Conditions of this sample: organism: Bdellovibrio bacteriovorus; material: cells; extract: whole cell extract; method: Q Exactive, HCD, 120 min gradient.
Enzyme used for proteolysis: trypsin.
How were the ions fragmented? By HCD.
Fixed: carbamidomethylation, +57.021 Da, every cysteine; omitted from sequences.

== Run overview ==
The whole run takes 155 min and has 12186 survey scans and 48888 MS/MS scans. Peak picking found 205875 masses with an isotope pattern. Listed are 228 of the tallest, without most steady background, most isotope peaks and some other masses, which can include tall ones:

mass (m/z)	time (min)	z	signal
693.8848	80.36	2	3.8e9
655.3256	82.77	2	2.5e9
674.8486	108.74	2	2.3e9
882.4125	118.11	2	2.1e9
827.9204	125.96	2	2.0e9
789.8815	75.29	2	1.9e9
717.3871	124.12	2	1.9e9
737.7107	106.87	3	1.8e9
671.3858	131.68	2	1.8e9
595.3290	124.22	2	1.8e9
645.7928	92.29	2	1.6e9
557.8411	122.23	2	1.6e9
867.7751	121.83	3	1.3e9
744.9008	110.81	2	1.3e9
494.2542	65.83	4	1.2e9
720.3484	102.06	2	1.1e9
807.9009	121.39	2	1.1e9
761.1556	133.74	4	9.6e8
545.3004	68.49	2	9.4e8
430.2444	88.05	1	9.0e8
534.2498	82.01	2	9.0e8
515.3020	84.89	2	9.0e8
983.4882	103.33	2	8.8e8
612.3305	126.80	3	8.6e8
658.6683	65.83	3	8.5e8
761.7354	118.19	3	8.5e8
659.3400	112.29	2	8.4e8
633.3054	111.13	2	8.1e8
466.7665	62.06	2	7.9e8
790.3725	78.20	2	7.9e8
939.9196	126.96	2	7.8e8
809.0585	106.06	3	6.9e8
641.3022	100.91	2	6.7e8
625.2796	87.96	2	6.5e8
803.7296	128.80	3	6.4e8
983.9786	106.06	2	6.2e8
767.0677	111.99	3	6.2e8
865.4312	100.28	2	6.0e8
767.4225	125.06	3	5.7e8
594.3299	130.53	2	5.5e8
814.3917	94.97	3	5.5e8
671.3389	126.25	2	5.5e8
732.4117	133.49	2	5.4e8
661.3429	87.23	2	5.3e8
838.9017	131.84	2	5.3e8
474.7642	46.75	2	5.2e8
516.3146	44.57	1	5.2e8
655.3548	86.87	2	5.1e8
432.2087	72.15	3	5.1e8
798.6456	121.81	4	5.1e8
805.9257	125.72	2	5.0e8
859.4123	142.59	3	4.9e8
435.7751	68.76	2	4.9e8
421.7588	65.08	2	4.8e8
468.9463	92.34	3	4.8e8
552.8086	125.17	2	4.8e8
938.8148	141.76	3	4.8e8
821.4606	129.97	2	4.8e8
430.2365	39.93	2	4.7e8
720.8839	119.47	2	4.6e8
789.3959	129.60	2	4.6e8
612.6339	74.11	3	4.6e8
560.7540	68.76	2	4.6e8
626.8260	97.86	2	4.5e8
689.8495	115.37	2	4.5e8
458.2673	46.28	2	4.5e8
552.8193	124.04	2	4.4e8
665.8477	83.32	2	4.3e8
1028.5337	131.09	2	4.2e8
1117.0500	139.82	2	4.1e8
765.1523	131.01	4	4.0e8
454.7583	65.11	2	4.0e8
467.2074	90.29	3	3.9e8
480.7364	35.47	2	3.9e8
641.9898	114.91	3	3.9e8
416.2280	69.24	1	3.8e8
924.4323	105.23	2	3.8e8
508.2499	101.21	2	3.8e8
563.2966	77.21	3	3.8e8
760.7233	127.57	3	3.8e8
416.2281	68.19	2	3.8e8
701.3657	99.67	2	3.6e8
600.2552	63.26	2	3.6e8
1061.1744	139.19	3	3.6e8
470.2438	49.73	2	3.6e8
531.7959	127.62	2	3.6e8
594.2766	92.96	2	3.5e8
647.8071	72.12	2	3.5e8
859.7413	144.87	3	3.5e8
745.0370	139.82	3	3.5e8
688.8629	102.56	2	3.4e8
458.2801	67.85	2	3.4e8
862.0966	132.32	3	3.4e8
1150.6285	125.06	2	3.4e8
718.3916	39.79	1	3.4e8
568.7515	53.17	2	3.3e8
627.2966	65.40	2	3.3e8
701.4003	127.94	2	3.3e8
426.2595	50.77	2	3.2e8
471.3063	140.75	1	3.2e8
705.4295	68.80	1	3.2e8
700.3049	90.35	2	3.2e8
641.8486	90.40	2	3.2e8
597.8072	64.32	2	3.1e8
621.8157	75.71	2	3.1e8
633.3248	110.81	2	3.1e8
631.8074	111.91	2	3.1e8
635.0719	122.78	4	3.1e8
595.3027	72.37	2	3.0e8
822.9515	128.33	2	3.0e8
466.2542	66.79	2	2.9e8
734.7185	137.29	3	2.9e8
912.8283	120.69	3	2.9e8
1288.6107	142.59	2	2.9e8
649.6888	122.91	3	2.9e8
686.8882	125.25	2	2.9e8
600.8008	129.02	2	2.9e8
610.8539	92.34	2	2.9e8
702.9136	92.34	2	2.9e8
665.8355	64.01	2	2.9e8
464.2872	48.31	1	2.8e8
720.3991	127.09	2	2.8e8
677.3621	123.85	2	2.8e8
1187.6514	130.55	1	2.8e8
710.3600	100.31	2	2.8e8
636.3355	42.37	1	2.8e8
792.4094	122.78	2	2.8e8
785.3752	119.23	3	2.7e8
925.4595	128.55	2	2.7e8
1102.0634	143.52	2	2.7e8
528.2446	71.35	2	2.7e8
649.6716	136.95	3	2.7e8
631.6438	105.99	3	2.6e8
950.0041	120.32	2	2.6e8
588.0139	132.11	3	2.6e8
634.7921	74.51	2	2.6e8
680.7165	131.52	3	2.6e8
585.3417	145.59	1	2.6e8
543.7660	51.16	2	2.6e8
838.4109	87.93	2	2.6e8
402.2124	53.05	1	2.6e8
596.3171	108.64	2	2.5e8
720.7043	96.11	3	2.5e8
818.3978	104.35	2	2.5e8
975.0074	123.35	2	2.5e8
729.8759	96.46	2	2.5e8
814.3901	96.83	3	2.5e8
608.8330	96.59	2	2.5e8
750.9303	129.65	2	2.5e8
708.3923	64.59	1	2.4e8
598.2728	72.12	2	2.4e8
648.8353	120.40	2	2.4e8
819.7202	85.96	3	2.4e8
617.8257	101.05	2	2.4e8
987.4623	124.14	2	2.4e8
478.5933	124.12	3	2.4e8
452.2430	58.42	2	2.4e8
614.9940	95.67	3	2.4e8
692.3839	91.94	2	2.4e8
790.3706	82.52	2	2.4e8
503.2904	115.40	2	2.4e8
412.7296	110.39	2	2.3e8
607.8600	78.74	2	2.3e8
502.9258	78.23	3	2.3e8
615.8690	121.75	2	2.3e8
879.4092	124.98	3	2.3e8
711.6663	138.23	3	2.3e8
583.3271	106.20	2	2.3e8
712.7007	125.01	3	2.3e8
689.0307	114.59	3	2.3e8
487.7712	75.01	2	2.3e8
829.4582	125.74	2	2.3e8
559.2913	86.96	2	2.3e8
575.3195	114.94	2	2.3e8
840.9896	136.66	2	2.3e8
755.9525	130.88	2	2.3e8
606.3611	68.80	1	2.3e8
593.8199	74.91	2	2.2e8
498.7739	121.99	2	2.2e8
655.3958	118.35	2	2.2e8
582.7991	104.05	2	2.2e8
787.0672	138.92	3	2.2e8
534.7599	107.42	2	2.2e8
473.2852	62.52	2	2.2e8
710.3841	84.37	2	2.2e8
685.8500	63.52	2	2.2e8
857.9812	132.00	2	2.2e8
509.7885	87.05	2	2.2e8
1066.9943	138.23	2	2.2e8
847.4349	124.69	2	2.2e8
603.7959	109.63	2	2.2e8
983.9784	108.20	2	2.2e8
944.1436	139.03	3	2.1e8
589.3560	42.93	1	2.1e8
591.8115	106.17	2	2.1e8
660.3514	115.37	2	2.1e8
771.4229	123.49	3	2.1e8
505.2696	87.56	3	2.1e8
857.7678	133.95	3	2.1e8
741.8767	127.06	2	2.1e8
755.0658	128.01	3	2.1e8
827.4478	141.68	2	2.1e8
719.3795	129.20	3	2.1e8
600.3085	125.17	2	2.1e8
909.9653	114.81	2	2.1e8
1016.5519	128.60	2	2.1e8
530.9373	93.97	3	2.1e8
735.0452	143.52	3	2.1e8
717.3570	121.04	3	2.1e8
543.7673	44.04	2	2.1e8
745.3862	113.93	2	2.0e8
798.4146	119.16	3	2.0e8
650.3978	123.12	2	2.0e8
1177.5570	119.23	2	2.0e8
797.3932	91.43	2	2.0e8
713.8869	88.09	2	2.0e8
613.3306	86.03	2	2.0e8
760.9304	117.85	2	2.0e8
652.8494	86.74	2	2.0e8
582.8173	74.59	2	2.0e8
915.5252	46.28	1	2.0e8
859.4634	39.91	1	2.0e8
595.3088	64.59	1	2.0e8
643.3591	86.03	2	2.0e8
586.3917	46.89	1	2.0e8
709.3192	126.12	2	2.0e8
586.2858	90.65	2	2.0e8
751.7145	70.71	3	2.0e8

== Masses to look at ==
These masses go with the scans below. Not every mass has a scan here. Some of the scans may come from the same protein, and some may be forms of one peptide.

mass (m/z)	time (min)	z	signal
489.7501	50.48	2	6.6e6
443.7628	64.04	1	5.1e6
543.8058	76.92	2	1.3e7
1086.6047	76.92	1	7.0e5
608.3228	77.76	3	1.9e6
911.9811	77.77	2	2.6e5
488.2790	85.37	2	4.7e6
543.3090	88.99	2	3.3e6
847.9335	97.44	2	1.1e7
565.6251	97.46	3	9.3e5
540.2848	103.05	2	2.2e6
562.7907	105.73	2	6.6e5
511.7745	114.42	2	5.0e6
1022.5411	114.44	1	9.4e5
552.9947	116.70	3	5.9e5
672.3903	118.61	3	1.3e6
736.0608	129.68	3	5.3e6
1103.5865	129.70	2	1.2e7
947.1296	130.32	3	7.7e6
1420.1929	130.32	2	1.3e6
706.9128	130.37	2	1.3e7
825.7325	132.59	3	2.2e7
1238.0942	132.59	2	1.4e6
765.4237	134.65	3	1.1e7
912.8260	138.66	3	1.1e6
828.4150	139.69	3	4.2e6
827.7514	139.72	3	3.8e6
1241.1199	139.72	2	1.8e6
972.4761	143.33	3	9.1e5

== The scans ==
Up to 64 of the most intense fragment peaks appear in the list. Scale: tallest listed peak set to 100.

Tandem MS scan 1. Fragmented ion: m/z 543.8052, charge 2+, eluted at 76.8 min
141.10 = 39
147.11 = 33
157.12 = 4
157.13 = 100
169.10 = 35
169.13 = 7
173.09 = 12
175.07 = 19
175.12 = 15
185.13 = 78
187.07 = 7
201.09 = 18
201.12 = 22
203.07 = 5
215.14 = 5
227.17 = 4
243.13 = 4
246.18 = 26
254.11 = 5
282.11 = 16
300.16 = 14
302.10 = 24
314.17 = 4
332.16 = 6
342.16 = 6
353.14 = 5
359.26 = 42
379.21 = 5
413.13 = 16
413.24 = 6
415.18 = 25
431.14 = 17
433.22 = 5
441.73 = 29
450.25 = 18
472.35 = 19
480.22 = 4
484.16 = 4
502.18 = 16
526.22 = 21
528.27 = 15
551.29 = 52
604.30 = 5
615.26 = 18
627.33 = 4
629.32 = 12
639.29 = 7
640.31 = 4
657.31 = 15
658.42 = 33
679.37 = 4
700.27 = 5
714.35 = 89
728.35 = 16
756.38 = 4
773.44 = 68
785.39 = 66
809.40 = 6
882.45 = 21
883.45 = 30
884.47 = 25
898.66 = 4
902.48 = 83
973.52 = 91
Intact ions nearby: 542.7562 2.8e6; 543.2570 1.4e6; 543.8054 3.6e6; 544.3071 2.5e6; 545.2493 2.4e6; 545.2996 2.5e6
Matched peaks: 147.11 y1; 157.13 a2; 173.09 int(AE-CO); 185.13 b2; 187.07 int(GE); 201.09 int(AE); 215.14 int(EI-CO); 227.17 int(IL); 243.13 int(EI); 246.18 y2; 300.16 int(GEI); 302.10 int(EDG); 314.17 b3; 359.26 y3; 413.24 int(GEIL); 415.18 int(DGEI); 431.14 int(EDGE); 472.35 y4; 615.26 b6; 658.42 y6; 728.35 b7; 773.44 y7; 884.47 y8-H2O; 902.48 y8; 973.52 y9
Top candidate: IAEDGEILVK
Estimated confidence: firm
Probably mixed in: DSPAYTAGFR, 2+, precursor 542.76. Ions: 175.12 y1; 203.07 b2; 379.21 y3; 551.29 y5; 714.35 y6; 785.39 y7; 882.45 y8

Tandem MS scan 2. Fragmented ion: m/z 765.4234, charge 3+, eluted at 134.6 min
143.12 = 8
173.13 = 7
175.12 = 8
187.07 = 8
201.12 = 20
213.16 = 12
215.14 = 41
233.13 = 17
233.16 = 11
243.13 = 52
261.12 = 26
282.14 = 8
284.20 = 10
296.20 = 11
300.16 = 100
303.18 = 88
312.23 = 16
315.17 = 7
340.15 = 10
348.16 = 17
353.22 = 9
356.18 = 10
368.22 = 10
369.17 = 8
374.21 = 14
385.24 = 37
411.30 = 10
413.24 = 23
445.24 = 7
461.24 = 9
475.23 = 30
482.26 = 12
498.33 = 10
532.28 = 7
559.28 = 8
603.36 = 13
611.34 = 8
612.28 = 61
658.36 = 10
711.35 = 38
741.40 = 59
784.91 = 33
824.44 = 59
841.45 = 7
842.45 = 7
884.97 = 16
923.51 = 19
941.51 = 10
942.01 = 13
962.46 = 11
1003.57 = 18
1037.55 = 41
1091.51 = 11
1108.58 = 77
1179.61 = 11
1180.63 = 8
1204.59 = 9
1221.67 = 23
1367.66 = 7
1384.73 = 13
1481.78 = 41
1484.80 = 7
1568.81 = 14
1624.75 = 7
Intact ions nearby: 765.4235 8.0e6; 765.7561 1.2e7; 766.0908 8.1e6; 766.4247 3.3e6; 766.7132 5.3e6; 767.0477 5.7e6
Matched peaks: 173.13 int(LS-CO); 175.12 y1; 187.07 int(EG); 201.12 int(LS); 213.16 int(VL); 215.14 a2; 233.13 int(PY-CO); 243.13 b2; 261.12 int(PY); 282.14 b3-H2O; 284.20 int(GLL); 300.16 b3; 303.18 y2; 312.23 int(VLV); 348.16 int(SPY); 356.18 y6++; 374.21 int(PYI); 385.24 a4; 413.24 b4; 445.24 int(PYIA); 461.24 int(LSPY); 475.23 y4; 559.28 int(PYIAN); 611.34 y11++; 612.28 y5; 658.36 int(PYIANV); 711.35 y6; 741.40 y13++; 784.91 y14++; 824.44 y7; 841.45 y15++; 884.97 y16++; 923.51 y8; 941.51 y17++; 942.01 y17++ iso1; 1037.55 y9; 1108.58 y10; 1221.67 y11; 1384.73 y12; 1481.78 y13; 1568.81 y14
Top candidate: LEGLLSLSPYIANVLVHGDQR
Estimated confidence: firm

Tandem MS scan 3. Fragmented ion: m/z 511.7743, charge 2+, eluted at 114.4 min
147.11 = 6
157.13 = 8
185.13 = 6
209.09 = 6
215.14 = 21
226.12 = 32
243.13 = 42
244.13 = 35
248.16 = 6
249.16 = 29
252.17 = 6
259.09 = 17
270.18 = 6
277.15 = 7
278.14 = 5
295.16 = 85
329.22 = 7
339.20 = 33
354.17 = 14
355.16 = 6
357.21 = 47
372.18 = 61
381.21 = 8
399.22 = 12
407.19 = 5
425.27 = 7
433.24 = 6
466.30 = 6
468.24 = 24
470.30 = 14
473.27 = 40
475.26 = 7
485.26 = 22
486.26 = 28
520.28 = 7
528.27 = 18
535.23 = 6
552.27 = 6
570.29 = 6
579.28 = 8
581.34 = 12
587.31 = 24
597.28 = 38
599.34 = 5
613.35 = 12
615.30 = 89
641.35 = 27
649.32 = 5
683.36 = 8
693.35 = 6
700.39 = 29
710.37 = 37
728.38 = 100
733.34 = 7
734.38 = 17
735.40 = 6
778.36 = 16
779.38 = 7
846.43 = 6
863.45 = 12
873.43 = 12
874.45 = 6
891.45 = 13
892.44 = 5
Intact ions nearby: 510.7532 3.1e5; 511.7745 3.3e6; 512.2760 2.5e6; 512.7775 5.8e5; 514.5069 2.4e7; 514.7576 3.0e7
Matched peaks: 215.14 int(IE-CO); 226.12 b2-H2O; 243.13 int(IE); 244.13 b2; 259.09 int(EE); 277.15 y2-H2O; 295.16 y2; 329.22 a3; 339.20 b3-H2O; 354.17 int(IEE-H2O); 357.21 b3; 372.18 int(IEE); 468.24 b4-H2O; 485.26 int(IEEL); 486.26 b4; 597.28 b5-H2O; 615.30 b5; 700.39 a6; 710.37 b6-H2O; 728.38 b6; 863.45 a7; 873.43 b7-H2O; 891.45 b7
Top candidate: DKIEELYL
Estimated confidence: firm

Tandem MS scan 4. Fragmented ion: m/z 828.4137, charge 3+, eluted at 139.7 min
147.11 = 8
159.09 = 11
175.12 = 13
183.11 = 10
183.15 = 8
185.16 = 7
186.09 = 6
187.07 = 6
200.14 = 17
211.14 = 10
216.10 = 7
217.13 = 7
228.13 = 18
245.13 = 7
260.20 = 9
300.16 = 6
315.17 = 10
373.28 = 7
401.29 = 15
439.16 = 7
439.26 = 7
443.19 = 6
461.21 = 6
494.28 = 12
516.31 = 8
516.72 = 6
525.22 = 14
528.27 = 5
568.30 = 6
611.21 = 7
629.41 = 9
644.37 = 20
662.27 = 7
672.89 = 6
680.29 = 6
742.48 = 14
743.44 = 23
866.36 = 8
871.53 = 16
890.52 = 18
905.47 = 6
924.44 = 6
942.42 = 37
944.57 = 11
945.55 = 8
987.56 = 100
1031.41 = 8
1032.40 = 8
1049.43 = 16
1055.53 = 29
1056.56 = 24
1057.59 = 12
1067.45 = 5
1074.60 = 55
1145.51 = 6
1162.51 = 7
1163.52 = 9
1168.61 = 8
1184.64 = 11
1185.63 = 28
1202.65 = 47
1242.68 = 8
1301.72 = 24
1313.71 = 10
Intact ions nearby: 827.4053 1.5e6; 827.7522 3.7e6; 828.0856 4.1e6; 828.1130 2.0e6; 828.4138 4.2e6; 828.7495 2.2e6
Matched peaks: 159.09 Imm-W; 175.12 y1; 200.14 a2; 216.10 int(QS); 217.13 int(PF-CO); 228.13 b2; 245.13 int(PF); 315.17 b3; 401.29 y3; 461.21 b4-NH3; 494.28 y8++; 516.31 y4; 644.37 y5; 680.29 b6; 743.44 y6; 866.36 b7; 890.52 y7; 987.56 y8; 1049.43 b9-H2O; 1067.45 b9; 1074.60 y9; 1162.51 b10-H2O; 1184.64 y10-H2O; 1185.63 y10-NH3; 1202.65 y10; 1301.72 y11
Top candidate: QVSYSDWNSLVQSPFVQDLIR via the M+2 peak
Estimated confidence: fair
Other contenders: QVSYSDWN(deam)SLVQSPFVQDLIR via the M+1 peak (speculative)
The 1 Da shift has two readings: isotope or deamidation.

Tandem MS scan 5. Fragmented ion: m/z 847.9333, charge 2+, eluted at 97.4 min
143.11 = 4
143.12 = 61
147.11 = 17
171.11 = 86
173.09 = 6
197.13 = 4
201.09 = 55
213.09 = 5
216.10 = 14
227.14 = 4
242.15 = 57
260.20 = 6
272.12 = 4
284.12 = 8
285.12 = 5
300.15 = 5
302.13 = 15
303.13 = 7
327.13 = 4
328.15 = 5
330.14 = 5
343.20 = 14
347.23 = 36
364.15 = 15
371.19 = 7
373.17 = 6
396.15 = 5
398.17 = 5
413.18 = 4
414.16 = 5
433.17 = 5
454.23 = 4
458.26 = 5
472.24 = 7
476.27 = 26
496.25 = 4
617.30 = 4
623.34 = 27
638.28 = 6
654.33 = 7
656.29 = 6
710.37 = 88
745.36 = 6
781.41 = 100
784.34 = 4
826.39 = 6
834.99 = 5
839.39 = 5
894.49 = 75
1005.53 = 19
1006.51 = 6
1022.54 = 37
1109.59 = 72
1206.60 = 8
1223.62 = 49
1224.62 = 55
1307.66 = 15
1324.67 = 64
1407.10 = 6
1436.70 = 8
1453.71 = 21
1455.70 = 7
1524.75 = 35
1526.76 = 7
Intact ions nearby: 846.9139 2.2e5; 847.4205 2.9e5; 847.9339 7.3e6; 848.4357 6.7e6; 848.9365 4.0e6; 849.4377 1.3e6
Matched peaks: 143.12 a2; 147.11 y1; 171.11 b2; 173.09 int(AE-CO); 201.09 int(AE); 216.10 int(TN); 242.15 b3; 260.20 y2; 284.12 int(AET-H2O); 300.15 int(VAE); 302.13 int(AET); 303.13 int(TNS); 343.20 a4; 347.23 y3; 364.15 int(SFE); 371.19 b4; 454.23 b5-H2O; 458.26 y4-H2O; 472.24 b5; 476.27 y4; 623.34 y5; 654.33 y12-NH3++; 656.29 b7-NH3; 710.37 y6; 781.41 y7; 784.34 b8-NH3; 894.49 y8; 1005.53 y9-NH3; 1022.54 y9; 1109.59 y10; 1206.60 y11-NH3; 1223.62 y11; 1224.62 y11 iso1; 1307.66 y12-NH3; 1324.67 y12; 1436.70 y13-NH3; 1453.71 y13; 1524.75 y14
Top candidate: AVAETNSQLASFESIK
Estimated confidence: firm

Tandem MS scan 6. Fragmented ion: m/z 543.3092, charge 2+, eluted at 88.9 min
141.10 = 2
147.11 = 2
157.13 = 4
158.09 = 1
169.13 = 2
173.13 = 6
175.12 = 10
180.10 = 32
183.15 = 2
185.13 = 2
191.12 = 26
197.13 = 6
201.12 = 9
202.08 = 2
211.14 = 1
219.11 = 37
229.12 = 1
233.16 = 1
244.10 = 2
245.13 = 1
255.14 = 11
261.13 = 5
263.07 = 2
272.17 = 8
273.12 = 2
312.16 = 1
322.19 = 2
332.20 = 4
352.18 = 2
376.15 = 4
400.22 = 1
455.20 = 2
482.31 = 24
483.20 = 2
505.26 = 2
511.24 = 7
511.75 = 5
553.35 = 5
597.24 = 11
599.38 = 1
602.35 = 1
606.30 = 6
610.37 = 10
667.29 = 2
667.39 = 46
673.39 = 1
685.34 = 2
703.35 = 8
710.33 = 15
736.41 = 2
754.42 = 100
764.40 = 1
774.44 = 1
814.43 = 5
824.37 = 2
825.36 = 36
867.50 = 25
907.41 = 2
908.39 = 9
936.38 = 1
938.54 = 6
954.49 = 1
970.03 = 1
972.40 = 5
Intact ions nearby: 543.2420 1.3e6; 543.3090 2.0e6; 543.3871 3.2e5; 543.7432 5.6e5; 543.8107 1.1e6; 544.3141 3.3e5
Matched peaks: 157.13 int(AI-CO); 158.09 y1-NH3; 173.13 int(IS-CO); 175.12 y1; 183.15 int(PI-CO); 185.13 int(AI); 191.12 a2; 201.12 int(IS); 202.08 int(SGG); 211.14 int(PI); 219.11 b2; 255.14 y2-NH3; 272.17 y2; 273.12 int(SGGA); 332.20 b3; 482.31 y4; 553.35 y5; 610.37 y6; 667.39 y7; 736.41 y8-H2O; 754.42 y8; 867.50 y9; 938.54 y10
Top candidate: FAISGGAPIPR
Estimated confidence: firm

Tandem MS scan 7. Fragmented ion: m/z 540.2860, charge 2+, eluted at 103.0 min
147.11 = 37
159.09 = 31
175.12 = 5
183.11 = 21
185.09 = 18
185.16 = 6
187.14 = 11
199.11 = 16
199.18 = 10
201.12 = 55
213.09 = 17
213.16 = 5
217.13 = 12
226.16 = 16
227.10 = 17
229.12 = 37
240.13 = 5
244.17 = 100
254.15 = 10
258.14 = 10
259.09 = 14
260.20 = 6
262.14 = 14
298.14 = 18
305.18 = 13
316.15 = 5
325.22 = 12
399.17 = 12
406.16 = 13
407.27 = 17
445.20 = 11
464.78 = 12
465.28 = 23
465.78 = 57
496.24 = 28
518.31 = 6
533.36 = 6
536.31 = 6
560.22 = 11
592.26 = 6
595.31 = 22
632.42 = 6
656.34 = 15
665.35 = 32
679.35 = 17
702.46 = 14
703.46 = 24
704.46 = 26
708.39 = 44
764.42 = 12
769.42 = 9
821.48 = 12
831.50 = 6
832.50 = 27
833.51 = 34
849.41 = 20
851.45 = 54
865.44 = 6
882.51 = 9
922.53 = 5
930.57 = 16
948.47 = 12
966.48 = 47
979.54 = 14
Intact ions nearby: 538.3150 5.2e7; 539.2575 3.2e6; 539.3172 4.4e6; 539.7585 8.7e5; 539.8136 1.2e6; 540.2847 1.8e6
Matched peaks: 147.11 y1; 201.12 a2; 229.12 b2; 298.14 b3-H2O; 316.15 b3; 445.20 b4; 764.42 y6; 851.45 y7
Top candidate: EVSEILDFK
Estimated confidence: speculative
Other contenders: TLEAEEIFK (speculative)
The evidence is split between these peptides.

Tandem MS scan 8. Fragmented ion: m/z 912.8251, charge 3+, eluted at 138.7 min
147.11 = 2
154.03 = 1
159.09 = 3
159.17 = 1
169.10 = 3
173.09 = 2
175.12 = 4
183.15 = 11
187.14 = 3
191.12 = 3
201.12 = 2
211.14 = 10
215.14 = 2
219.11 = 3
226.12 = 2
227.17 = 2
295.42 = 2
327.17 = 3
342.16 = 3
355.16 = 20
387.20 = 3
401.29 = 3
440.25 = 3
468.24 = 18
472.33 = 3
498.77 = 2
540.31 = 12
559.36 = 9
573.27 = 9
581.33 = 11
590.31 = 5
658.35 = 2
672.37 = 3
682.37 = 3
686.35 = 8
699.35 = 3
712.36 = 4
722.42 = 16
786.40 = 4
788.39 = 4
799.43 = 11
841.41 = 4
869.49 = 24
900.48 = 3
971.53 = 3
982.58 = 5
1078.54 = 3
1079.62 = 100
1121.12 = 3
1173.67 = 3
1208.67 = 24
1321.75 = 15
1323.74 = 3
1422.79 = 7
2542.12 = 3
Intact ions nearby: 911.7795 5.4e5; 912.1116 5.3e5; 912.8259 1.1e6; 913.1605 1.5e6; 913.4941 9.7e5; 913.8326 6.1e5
Matched peaks: 169.10 int(AP); 173.09 int(TA); 175.12 y1; 183.15 int(PL-CO); 187.14 int(IT-CO); 191.12 a2; 211.14 int(PL); 215.14 int(IT); 219.11 b2; 226.12 int(PAG); 227.17 int(II); 355.16 int(PAGE); 387.20 b4; 401.29 y3; 468.24 int(PAGEI); 472.33 y4; 540.31 y9++; 559.36 y5; 573.27 b6; 581.33 int(PAGEII); 686.35 b7; 722.42 y6; 799.43 b8; 869.49 y7; 900.48 b9; 971.53 b10; 982.58 y8; 1079.62 y9; 1208.67 y10; 1321.75 y11; 1422.79 y12
Top candidate: FAPAGEIITAGQGTTLEPLFYSALIR
Estimated confidence: firm

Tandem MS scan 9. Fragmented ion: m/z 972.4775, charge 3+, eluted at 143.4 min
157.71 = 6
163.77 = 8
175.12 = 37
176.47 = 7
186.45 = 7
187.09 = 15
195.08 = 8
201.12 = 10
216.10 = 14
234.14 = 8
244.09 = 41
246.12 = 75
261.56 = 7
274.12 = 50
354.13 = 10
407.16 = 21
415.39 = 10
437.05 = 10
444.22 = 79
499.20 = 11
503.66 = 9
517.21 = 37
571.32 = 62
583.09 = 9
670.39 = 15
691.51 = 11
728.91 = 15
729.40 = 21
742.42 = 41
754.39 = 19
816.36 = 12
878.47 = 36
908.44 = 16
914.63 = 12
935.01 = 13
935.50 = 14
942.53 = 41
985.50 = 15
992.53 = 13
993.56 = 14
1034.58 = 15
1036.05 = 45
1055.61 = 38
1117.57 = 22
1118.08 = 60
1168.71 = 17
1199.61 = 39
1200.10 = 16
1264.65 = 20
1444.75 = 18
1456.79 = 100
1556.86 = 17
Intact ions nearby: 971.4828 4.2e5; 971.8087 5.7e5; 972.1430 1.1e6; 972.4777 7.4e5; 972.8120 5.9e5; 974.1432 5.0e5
Matched peaks: 175.12 y1; 201.12 int(LS); 216.10 int(NE-CO); 244.09 int(NE); 246.12 a2; 274.12 b2; 407.16 int(NEY); 444.22 y4; 499.20 b4-H2O; 517.21 b4; 728.91 y14++; 742.42 y7; 878.47 y17++; 935.01 y18++; 942.53 y9; 992.53 y19++; 1036.05 y20++; 1055.61 y10; 1117.57 y21++; 1168.71 y11; 1456.79 y14
Top candidate: SWNEYYSDIEAVGCALLSLGIKPGDR via the M+2 peak
Estimated confidence: firm

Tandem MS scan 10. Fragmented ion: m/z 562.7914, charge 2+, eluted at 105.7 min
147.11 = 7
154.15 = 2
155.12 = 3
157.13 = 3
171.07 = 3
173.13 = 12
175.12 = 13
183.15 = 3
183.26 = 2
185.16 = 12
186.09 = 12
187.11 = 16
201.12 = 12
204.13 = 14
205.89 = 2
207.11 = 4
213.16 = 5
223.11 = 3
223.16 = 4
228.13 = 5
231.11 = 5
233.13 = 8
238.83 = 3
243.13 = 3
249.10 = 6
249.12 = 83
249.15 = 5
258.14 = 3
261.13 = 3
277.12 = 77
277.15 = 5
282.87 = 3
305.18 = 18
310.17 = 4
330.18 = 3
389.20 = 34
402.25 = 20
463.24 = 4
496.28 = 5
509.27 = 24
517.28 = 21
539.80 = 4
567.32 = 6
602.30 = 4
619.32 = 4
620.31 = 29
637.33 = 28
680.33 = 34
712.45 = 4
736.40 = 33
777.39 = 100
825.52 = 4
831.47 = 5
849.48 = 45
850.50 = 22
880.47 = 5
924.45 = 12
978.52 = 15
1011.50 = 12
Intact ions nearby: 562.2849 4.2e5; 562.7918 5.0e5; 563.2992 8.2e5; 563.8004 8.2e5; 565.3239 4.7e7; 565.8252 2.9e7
Matched peaks: 173.13 a2; 175.12 y1; 201.12 b2; 330.18 b3-H2O; 389.20 y6++; 402.25 y3; 517.28 y4; 680.33 y5; 777.39 y6; 924.45 y7; 1011.50 y8
Top candidate: LSFPYDNLR
Estimated confidence: firm

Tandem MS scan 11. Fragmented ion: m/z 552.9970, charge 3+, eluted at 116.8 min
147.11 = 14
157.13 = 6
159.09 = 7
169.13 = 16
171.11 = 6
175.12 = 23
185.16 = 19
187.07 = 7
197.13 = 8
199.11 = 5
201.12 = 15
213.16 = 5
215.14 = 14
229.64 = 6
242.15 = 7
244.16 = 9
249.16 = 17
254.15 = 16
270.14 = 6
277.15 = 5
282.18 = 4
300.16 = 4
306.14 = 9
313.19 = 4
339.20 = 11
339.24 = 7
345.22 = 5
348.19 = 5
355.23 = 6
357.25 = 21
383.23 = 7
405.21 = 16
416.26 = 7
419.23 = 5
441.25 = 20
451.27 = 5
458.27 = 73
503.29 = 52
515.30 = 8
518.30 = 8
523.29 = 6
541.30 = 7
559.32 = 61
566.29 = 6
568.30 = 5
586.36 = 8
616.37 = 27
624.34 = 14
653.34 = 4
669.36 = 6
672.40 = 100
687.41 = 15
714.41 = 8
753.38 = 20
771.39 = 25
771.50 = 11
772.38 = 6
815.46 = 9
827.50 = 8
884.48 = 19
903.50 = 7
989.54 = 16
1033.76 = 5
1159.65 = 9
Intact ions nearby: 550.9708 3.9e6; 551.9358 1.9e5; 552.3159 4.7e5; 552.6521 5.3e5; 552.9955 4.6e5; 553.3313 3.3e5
Matched peaks: 147.11 y1; 249.16 a2; 277.15 b2; 339.24 y3-H2O; 348.19 b3; 357.25 y3; 419.23 b4; 515.30 y14+++; 518.30 b5; 586.36 y5; 714.41 y6; 827.50 y7
Top candidate: IYAAVIAQIQTQPLK
Estimated confidence: good
Probably mixed in: EGIPVGISSGAAISAGLR, 3+, precursor 552.31. Ions: 175.12 y1; 187.07 b2; 300.16 b3; 345.22 y3; 416.26 y4; 503.29 y5; 616.37 y6; 687.41 y7; 989.54 y11; 1159.65 y13

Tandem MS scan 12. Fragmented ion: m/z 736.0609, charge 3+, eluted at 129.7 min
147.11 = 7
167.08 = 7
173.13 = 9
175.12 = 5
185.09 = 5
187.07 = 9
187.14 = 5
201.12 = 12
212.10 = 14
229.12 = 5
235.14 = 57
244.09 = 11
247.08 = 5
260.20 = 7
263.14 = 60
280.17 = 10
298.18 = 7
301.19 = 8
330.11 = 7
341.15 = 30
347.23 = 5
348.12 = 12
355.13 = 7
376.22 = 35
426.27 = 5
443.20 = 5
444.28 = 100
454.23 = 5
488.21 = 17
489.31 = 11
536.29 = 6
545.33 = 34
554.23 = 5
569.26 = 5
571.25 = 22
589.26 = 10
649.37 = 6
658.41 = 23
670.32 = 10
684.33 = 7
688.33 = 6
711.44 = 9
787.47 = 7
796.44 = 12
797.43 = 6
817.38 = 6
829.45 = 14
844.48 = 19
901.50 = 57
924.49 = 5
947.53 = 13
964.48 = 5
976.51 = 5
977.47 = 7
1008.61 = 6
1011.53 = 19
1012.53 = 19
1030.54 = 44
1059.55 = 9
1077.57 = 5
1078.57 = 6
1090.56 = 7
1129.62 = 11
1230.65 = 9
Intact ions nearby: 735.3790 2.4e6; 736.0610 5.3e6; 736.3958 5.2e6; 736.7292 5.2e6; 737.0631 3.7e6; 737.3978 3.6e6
Matched peaks: 147.11 y1; 167.08 int(PS-H2O); 173.13 int(TV-CO); 185.09 int(PS); 187.07 int(EG); 201.12 int(TV); 212.10 int(PN); 229.12 int(VE); 235.14 a2; 244.09 int(NE); 260.20 y2; 263.14 b2; 280.17 int(PSL-H2O); 298.18 int(PSL); 341.15 int(PNE); 347.23 y3; 376.22 b3; 426.27 y4-H2O; 444.28 y4; 454.23 int(LPNE); 488.21 int(PNEF); 489.31 b4; 545.33 y5; 589.26 int(PNEFT); 658.41 y6; 688.33 int(PNEFTV); 829.45 b7; 844.48 y8; 901.50 y9; 976.51 b8; 1012.53 y10-H2O; 1030.54 y10; 1059.55 b9-H2O; 1077.57 b9; 1078.57 b9 iso1; 1129.62 y11; 1230.65 y12
Top candidate: YVILPNEFTVEGGELTPSLK
Estimated confidence: firm

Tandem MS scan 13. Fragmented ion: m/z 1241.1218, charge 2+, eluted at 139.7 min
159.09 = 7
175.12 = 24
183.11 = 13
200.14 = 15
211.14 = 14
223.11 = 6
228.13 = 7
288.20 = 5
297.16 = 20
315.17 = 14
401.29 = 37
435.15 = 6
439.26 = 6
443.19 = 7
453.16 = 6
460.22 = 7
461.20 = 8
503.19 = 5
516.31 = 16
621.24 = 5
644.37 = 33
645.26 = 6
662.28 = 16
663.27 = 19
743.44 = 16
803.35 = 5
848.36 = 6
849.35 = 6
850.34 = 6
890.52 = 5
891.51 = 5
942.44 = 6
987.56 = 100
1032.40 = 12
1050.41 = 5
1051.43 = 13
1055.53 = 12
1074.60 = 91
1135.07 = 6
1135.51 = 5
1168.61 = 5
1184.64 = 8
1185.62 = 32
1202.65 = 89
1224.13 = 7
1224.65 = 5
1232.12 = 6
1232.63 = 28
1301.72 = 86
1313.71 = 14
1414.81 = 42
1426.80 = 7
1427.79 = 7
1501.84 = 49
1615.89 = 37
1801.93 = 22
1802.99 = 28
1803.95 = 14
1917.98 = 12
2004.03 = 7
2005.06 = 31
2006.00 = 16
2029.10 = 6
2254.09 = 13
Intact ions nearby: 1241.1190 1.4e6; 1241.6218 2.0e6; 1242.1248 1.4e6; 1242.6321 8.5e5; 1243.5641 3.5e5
Matched peaks: 159.09 Imm-W; 175.12 y1; 200.14 a2; 228.13 b2; 288.20 y2; 297.16 b3-H2O; 315.17 b3; 401.29 y3; 453.16 int(SYSD); 460.22 b4-H2O; 461.20 b4-NH3; 503.19 int(SDWN); 516.31 y4; 644.37 y5; 662.28 b6-H2O; 663.27 b6-NH3; 743.44 y6; 848.36 b7-H2O; 849.35 b7-NH3; 987.56 y8; 1050.41 b9-NH3; 1074.60 y9; 1184.64 y10-H2O; 1185.62 y10-NH3; 1202.65 y10; 1232.12 precursor-H2O++; 1301.72 y11; 1414.81 y12; 1501.84 y13; 1615.89 y14; 1801.93 y15; 2004.03 y17; 2254.09 y19
Top candidate: QVSYSDWNSLVQSPFVQDLIR
Estimated confidence: firm

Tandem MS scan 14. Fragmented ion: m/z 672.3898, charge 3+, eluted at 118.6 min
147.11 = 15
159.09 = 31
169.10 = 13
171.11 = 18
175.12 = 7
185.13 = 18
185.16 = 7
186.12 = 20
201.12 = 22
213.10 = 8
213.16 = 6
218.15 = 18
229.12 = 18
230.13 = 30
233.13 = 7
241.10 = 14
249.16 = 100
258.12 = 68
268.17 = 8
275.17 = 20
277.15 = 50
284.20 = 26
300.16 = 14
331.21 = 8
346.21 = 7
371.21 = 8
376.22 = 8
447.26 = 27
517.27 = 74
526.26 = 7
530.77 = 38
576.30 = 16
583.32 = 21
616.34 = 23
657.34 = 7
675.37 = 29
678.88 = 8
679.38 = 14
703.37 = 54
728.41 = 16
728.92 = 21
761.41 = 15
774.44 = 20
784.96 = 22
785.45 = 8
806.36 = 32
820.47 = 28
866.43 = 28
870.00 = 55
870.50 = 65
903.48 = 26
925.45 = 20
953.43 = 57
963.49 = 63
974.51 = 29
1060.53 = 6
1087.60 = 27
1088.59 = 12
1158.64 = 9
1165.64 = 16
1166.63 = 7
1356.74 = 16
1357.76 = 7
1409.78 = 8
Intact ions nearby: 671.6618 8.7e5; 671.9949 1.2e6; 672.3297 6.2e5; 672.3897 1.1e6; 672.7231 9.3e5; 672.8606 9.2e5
Matched peaks: 147.11 y1; 201.12 y2-NH3; 218.15 y2; 249.16 a2; 277.15 b2; 284.20 int(IVA); 376.22 b3; 447.26 b4; 678.88 y12++; 728.41 y13++; 728.92 y13++ iso1; 774.44 y7; 784.96 y14++; 820.47 y15++; 870.00 y16++; 870.50 y16++ iso1; 1356.74 y12
Top candidate: YIVALVTLDRPTVENLAK
Estimated confidence: good

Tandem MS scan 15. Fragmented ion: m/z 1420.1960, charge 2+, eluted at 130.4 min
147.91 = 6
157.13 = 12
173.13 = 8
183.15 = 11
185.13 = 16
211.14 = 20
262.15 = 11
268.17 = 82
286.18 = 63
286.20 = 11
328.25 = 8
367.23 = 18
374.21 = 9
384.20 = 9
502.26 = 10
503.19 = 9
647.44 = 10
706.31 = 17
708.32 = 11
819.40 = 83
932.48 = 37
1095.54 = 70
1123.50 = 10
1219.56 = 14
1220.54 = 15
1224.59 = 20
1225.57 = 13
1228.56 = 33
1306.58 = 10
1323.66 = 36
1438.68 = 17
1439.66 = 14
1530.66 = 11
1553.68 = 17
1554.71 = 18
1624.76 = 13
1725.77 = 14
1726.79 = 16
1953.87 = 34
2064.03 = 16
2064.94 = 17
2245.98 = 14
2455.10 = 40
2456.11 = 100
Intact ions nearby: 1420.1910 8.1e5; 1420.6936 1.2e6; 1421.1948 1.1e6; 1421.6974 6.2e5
Matched peaks: 157.13 a2; 183.15 int(PI-CO); 185.13 b2; 211.14 int(PI); 262.15 y2; 268.17 b3-H2O; 286.18 b3; 367.23 b4-H2O; 374.21 int(PIY); 502.26 int(PIYQ); 706.31 y6; 819.40 y7; 932.48 y8; 1095.54 y9; 1219.56 y21-NH3++; 1224.59 y10; 1323.66 y11; 1438.68 y12; 1553.68 y13; 1624.76 y14; 1725.77 y15; 1953.87 y17; 2064.94 y18-NH3; 2455.10 y21; 2456.11 y21 iso1
Top candidate: AITVPIYQNNTADDVEYILNNSESR
Estimated confidence: firm

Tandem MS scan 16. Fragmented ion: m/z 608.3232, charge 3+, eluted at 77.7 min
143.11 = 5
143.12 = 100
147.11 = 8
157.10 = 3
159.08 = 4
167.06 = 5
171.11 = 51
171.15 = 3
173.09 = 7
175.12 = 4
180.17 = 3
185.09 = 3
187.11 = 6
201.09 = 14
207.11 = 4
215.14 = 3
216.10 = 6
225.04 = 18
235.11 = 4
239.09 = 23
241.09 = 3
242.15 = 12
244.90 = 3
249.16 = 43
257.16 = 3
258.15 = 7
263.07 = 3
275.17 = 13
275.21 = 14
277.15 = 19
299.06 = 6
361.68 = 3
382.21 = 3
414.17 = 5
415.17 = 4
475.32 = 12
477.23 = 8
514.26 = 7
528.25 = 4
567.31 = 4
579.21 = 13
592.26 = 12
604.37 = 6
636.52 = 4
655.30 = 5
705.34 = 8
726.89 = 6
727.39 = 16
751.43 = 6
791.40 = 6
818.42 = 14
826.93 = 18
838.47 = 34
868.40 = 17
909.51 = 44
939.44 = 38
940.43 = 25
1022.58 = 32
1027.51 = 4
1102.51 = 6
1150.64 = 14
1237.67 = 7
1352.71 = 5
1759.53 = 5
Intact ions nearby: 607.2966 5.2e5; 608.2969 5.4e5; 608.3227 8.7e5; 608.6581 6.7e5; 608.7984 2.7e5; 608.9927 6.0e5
Against scan 5, the neutral mass is about 128.10 Da heavier. The peaks in common include scan 5's b2, b3 and y1. Moved by the same mass: that scan's y3 to 475.32 (y4 here), y4 to 604.37 (y5 here), y5 to 751.43 (y6 here), y6 to 838.47 (y7 here), y7 to 909.51 (y8 here).
Matched peaks: 143.12 a2; 147.11 y1; 159.08 int(AS); 171.11 b2; 173.09 int(AE-CO); 201.09 int(AE); 207.11 int(SF-CO); 216.10 int(TN); 235.11 int(SF); 242.15 b3; 275.21 y2; 475.32 y4; 567.31 y10-NH3++; 604.37 y5; 655.30 b7-H2O; 726.89 y13++; 751.43 y6; 791.40 y14++; 818.42 y15-NH3++; 826.93 y15++; 838.47 y7; 909.51 y8; 1022.58 y9; 1150.64 y10; 1237.67 y11
Top candidate: AVAETNSQLASFESIKK
Estimated confidence: firm

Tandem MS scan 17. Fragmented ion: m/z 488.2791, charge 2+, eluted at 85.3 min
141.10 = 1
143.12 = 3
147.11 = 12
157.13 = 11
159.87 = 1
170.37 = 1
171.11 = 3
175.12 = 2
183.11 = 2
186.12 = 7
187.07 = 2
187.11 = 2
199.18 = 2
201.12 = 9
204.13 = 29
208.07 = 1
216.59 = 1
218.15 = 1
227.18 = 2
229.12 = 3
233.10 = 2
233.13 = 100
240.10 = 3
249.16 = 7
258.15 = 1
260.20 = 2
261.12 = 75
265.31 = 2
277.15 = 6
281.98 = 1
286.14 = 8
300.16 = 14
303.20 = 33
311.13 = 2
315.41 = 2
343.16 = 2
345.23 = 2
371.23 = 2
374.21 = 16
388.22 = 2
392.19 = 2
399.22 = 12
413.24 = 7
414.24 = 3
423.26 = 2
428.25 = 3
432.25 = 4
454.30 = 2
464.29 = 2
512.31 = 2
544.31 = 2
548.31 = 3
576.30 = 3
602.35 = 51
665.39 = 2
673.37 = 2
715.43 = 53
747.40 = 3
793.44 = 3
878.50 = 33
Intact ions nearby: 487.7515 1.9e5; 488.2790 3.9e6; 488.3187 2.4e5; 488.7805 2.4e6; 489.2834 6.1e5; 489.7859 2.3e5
Matched peaks: 143.12 int(LG-CO); 147.11 y1; 171.11 int(LG); 186.12 y2-H2O; 187.07 int(GE); 187.11 y2-NH3; 199.18 int(IL-CO); 201.12 int(EV-CO); 204.13 y2; 227.18 int(IL); 229.12 int(EV); 233.13 a2; 249.16 int(YI-CO); 261.12 b2; 277.15 int(YI); 286.14 int(GEV); 300.16 int(LGE); 303.20 y3; 343.16 int(GEVG); 374.21 b3; 399.22 int(LGEV); 413.24 int(ILGE); 414.24 y4-H2O; 432.25 y4; 544.31 b5; 602.35 y6; 715.43 y7; 878.50 y8
Top candidate: PYILGEVGK
Estimated confidence: good

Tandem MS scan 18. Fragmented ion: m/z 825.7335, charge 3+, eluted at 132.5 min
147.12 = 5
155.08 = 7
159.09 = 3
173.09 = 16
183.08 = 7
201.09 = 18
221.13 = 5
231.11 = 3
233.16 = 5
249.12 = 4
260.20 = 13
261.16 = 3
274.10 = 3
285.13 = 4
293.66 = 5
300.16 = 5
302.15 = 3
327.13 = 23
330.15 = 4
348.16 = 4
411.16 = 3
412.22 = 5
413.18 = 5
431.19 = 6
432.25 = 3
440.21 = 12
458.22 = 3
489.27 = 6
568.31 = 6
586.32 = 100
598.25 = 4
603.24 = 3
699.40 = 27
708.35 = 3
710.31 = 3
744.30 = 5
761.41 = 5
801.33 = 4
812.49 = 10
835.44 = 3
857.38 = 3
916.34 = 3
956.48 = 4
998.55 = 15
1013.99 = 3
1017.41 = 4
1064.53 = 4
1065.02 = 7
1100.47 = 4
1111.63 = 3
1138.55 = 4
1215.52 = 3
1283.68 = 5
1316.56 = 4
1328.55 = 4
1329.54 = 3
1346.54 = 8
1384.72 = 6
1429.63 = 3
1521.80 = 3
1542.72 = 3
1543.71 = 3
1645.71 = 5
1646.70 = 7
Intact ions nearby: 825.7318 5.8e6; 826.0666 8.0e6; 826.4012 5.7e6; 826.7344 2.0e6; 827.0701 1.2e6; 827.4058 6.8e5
Matched peaks: 147.12 y1; 201.09 b2; 221.13 int(FT-CO); 231.11 int(FT-H2O); 249.12 int(FT); 260.20 y2; 274.10 int(TDG); 285.13 int(FH); 293.66 y6++; 300.16 int(IGE); 327.13 int(PGGD); 330.15 b3-H2O; 348.16 b3; 411.16 int(HTGD); 431.19 b4-H2O; 432.25 y4; 440.21 int(PGGDL); 489.27 y5; 568.31 y6-H2O; 586.32 y6; 603.24 b6-H2O; 699.40 y7; 812.49 y8; 956.48 y18++; 998.55 y10; 1013.99 y19++; 1064.53 y20++; 1065.02 y20++ iso1; 1111.63 y11; 1283.68 y13; 1346.54 b12-H2O; 1384.72 y14; 1521.80 y15
Top candidate: EAFTDGWFHTGDIGEILPGGDLK
Estimated confidence: firm

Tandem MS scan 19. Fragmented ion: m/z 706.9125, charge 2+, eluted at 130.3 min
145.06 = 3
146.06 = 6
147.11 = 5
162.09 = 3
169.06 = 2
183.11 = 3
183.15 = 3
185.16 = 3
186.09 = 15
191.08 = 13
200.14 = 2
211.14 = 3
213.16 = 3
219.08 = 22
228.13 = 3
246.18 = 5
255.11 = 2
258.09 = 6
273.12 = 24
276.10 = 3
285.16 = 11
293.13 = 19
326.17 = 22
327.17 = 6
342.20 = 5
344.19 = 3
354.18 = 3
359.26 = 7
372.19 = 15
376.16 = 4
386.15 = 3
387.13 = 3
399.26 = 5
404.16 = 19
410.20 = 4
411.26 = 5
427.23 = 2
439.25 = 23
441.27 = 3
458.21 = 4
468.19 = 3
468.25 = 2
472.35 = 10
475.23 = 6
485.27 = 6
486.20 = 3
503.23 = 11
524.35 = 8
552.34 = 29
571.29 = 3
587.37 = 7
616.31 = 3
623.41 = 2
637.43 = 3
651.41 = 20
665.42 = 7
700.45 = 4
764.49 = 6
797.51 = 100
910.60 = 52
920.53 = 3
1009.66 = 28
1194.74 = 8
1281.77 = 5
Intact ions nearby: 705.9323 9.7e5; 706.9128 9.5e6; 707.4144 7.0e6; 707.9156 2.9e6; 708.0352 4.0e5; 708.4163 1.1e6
Matched peaks: 145.06 int(SG); 147.11 y1; 183.15 int(LP-CO); 185.16 int(VL-CO); 186.09 int(GQ); 191.08 a2; 200.14 int(QV-CO); 211.14 int(LP); 213.16 int(VL); 219.08 b2; 228.13 int(QV); 246.18 y2; 255.11 int(SGQ-H2O); 258.09 b3-H2O; 273.12 int(SGQ); 276.10 b3; 285.16 int(GQV); 326.17 int(PLD); 342.20 int(LDL); 359.26 y3; 372.19 int(SGQV); 376.16 a4; 386.15 b4-H2O; 387.13 b4-NH3; 399.26 y7++; 404.16 b4; 439.25 int(LPLD); 441.27 int(DLLV); 472.35 y4; 475.23 a5; 486.20 b5-NH3; 503.23 b5; 552.34 int(PLDLL); 587.37 y5; 616.31 b6; 651.41 int(PLDLLV); 700.45 y6; 797.51 y7; 910.60 y8; 1009.66 y9; 1194.74 y11; 1281.77 y12
Top candidate: MSGQVLPLDLLVK
Estimated confidence: firm

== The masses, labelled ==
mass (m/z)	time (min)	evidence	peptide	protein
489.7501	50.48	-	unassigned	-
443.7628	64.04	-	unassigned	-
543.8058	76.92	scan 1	IAEDGEILVK	Long-chain fatty-acid-CoA ligase (Q6MIK6)
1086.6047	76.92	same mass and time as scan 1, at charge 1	IAEDGEILVK	Long-chain fatty-acid-CoA ligase (Q6MIK6)
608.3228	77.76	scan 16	AVAETNSQLASFESIKK	Long-chain fatty-acid-CoA ligase (Q6MIK6)
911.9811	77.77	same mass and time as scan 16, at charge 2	AVAETNSQLASFESIKK	Long-chain fatty-acid-CoA ligase (Q6MIK6)
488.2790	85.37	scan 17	PYILGEVGK	Uncharacterized protein (Q6MJX2)
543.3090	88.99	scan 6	FAISGGAPIPR	Long-chain fatty-acid-CoA ligase (Q6MIK6)
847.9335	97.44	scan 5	AVAETNSQLASFESIK	Long-chain fatty-acid-CoA ligase (Q6MIK6)
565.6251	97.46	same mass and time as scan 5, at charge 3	AVAETNSQLASFESIK	Long-chain fatty-acid-CoA ligase (Q6MIK6)
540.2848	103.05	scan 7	EVSEILDFK (only a guess)	D-3-phosphoglycerate dehydrogenase (Q72QF9), if the peptide is right
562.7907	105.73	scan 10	LSFPYDNLR	Uncharacterized protein (Q6MKP2)
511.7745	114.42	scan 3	DKIEELYL	Long-chain fatty-acid-CoA ligase (Q6MIK6)
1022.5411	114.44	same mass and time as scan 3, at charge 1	DKIEELYL	Long-chain fatty-acid-CoA ligase (Q6MIK6)
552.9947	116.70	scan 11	IYAAVIAQIQTQPLK	Long-chain fatty-acid-CoA ligase (Q6MIK6)
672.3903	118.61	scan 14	YIVALVTLDRPTVENLAK	Long-chain fatty-acid-CoA ligase (Q6MIK6)
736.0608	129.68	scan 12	YVILPNEFTVEGGELTPSLK	Long-chain fatty-acid-CoA ligase (Q6MIK6)
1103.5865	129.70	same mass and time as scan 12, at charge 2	YVILPNEFTVEGGELTPSLK	Long-chain fatty-acid-CoA ligase (Q6MIK6)
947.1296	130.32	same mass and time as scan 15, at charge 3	AITVPIYQNNTADDVEYILNNSESR	Long-chain fatty-acid-CoA ligase (Q6MIK6)
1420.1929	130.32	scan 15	AITVPIYQNNTADDVEYILNNSESR	Long-chain fatty-acid-CoA ligase (Q6MIK6)
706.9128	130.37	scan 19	MSGQVLPLDLLVK	Long-chain fatty-acid-CoA ligase (Q6MIK6)
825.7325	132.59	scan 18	EAFTDGWFHTGDIGEILPGGDLK	Long-chain fatty-acid-CoA ligase (Q6MIK6)
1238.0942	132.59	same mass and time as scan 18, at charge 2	EAFTDGWFHTGDIGEILPGGDLK	Long-chain fatty-acid-CoA ligase (Q6MIK6)
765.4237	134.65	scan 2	LEGLLSLSPYIANVLVHGDQR	Long-chain fatty-acid-CoA ligase (Q6MIK6)
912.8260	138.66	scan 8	FAPAGEIITAGQGTTLEPLFYSALIR	Uncharacterized protein (Q6MKP2)
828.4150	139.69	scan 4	QVSYSDWNSLVQSPFVQDLIR via the M+2 peak (uncertain)	Long-chain fatty-acid-CoA ligase (Q6MIK6)
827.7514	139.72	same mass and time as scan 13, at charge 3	QVSYSDWNSLVQSPFVQDLIR	Long-chain fatty-acid-CoA ligase (Q6MIK6)
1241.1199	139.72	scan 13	QVSYSDWNSLVQSPFVQDLIR	Long-chain fatty-acid-CoA ligase (Q6MIK6)
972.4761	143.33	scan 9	SWNEYYSDIEAVGCALLSLGIKPGDR via the M+2 peak	Long-chain fatty-acid-CoA ligase (Q6MIK6)

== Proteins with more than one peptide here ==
- Scans 1, 2, 3, 4, 5, 6, 9, 11, 12, 13, 14, 15, 16, 18 and 19: 14 peptides of Long-chain fatty-acid-CoA ligase (Bd3149, Q6MIK6). These scans cover residues 36-61, 84-108, 277-291, 310-322, 344-354, 404-413, 430-452, 474-494, 496-513, 516-536, 538-574 and 586-593 of its 593 residues.
- Scans 8 and 10: 2 peptides of Uncharacterized protein (Bd2346, Q6MKP2). These scans cover residues 380-388 and 427-452 of its 855 residues.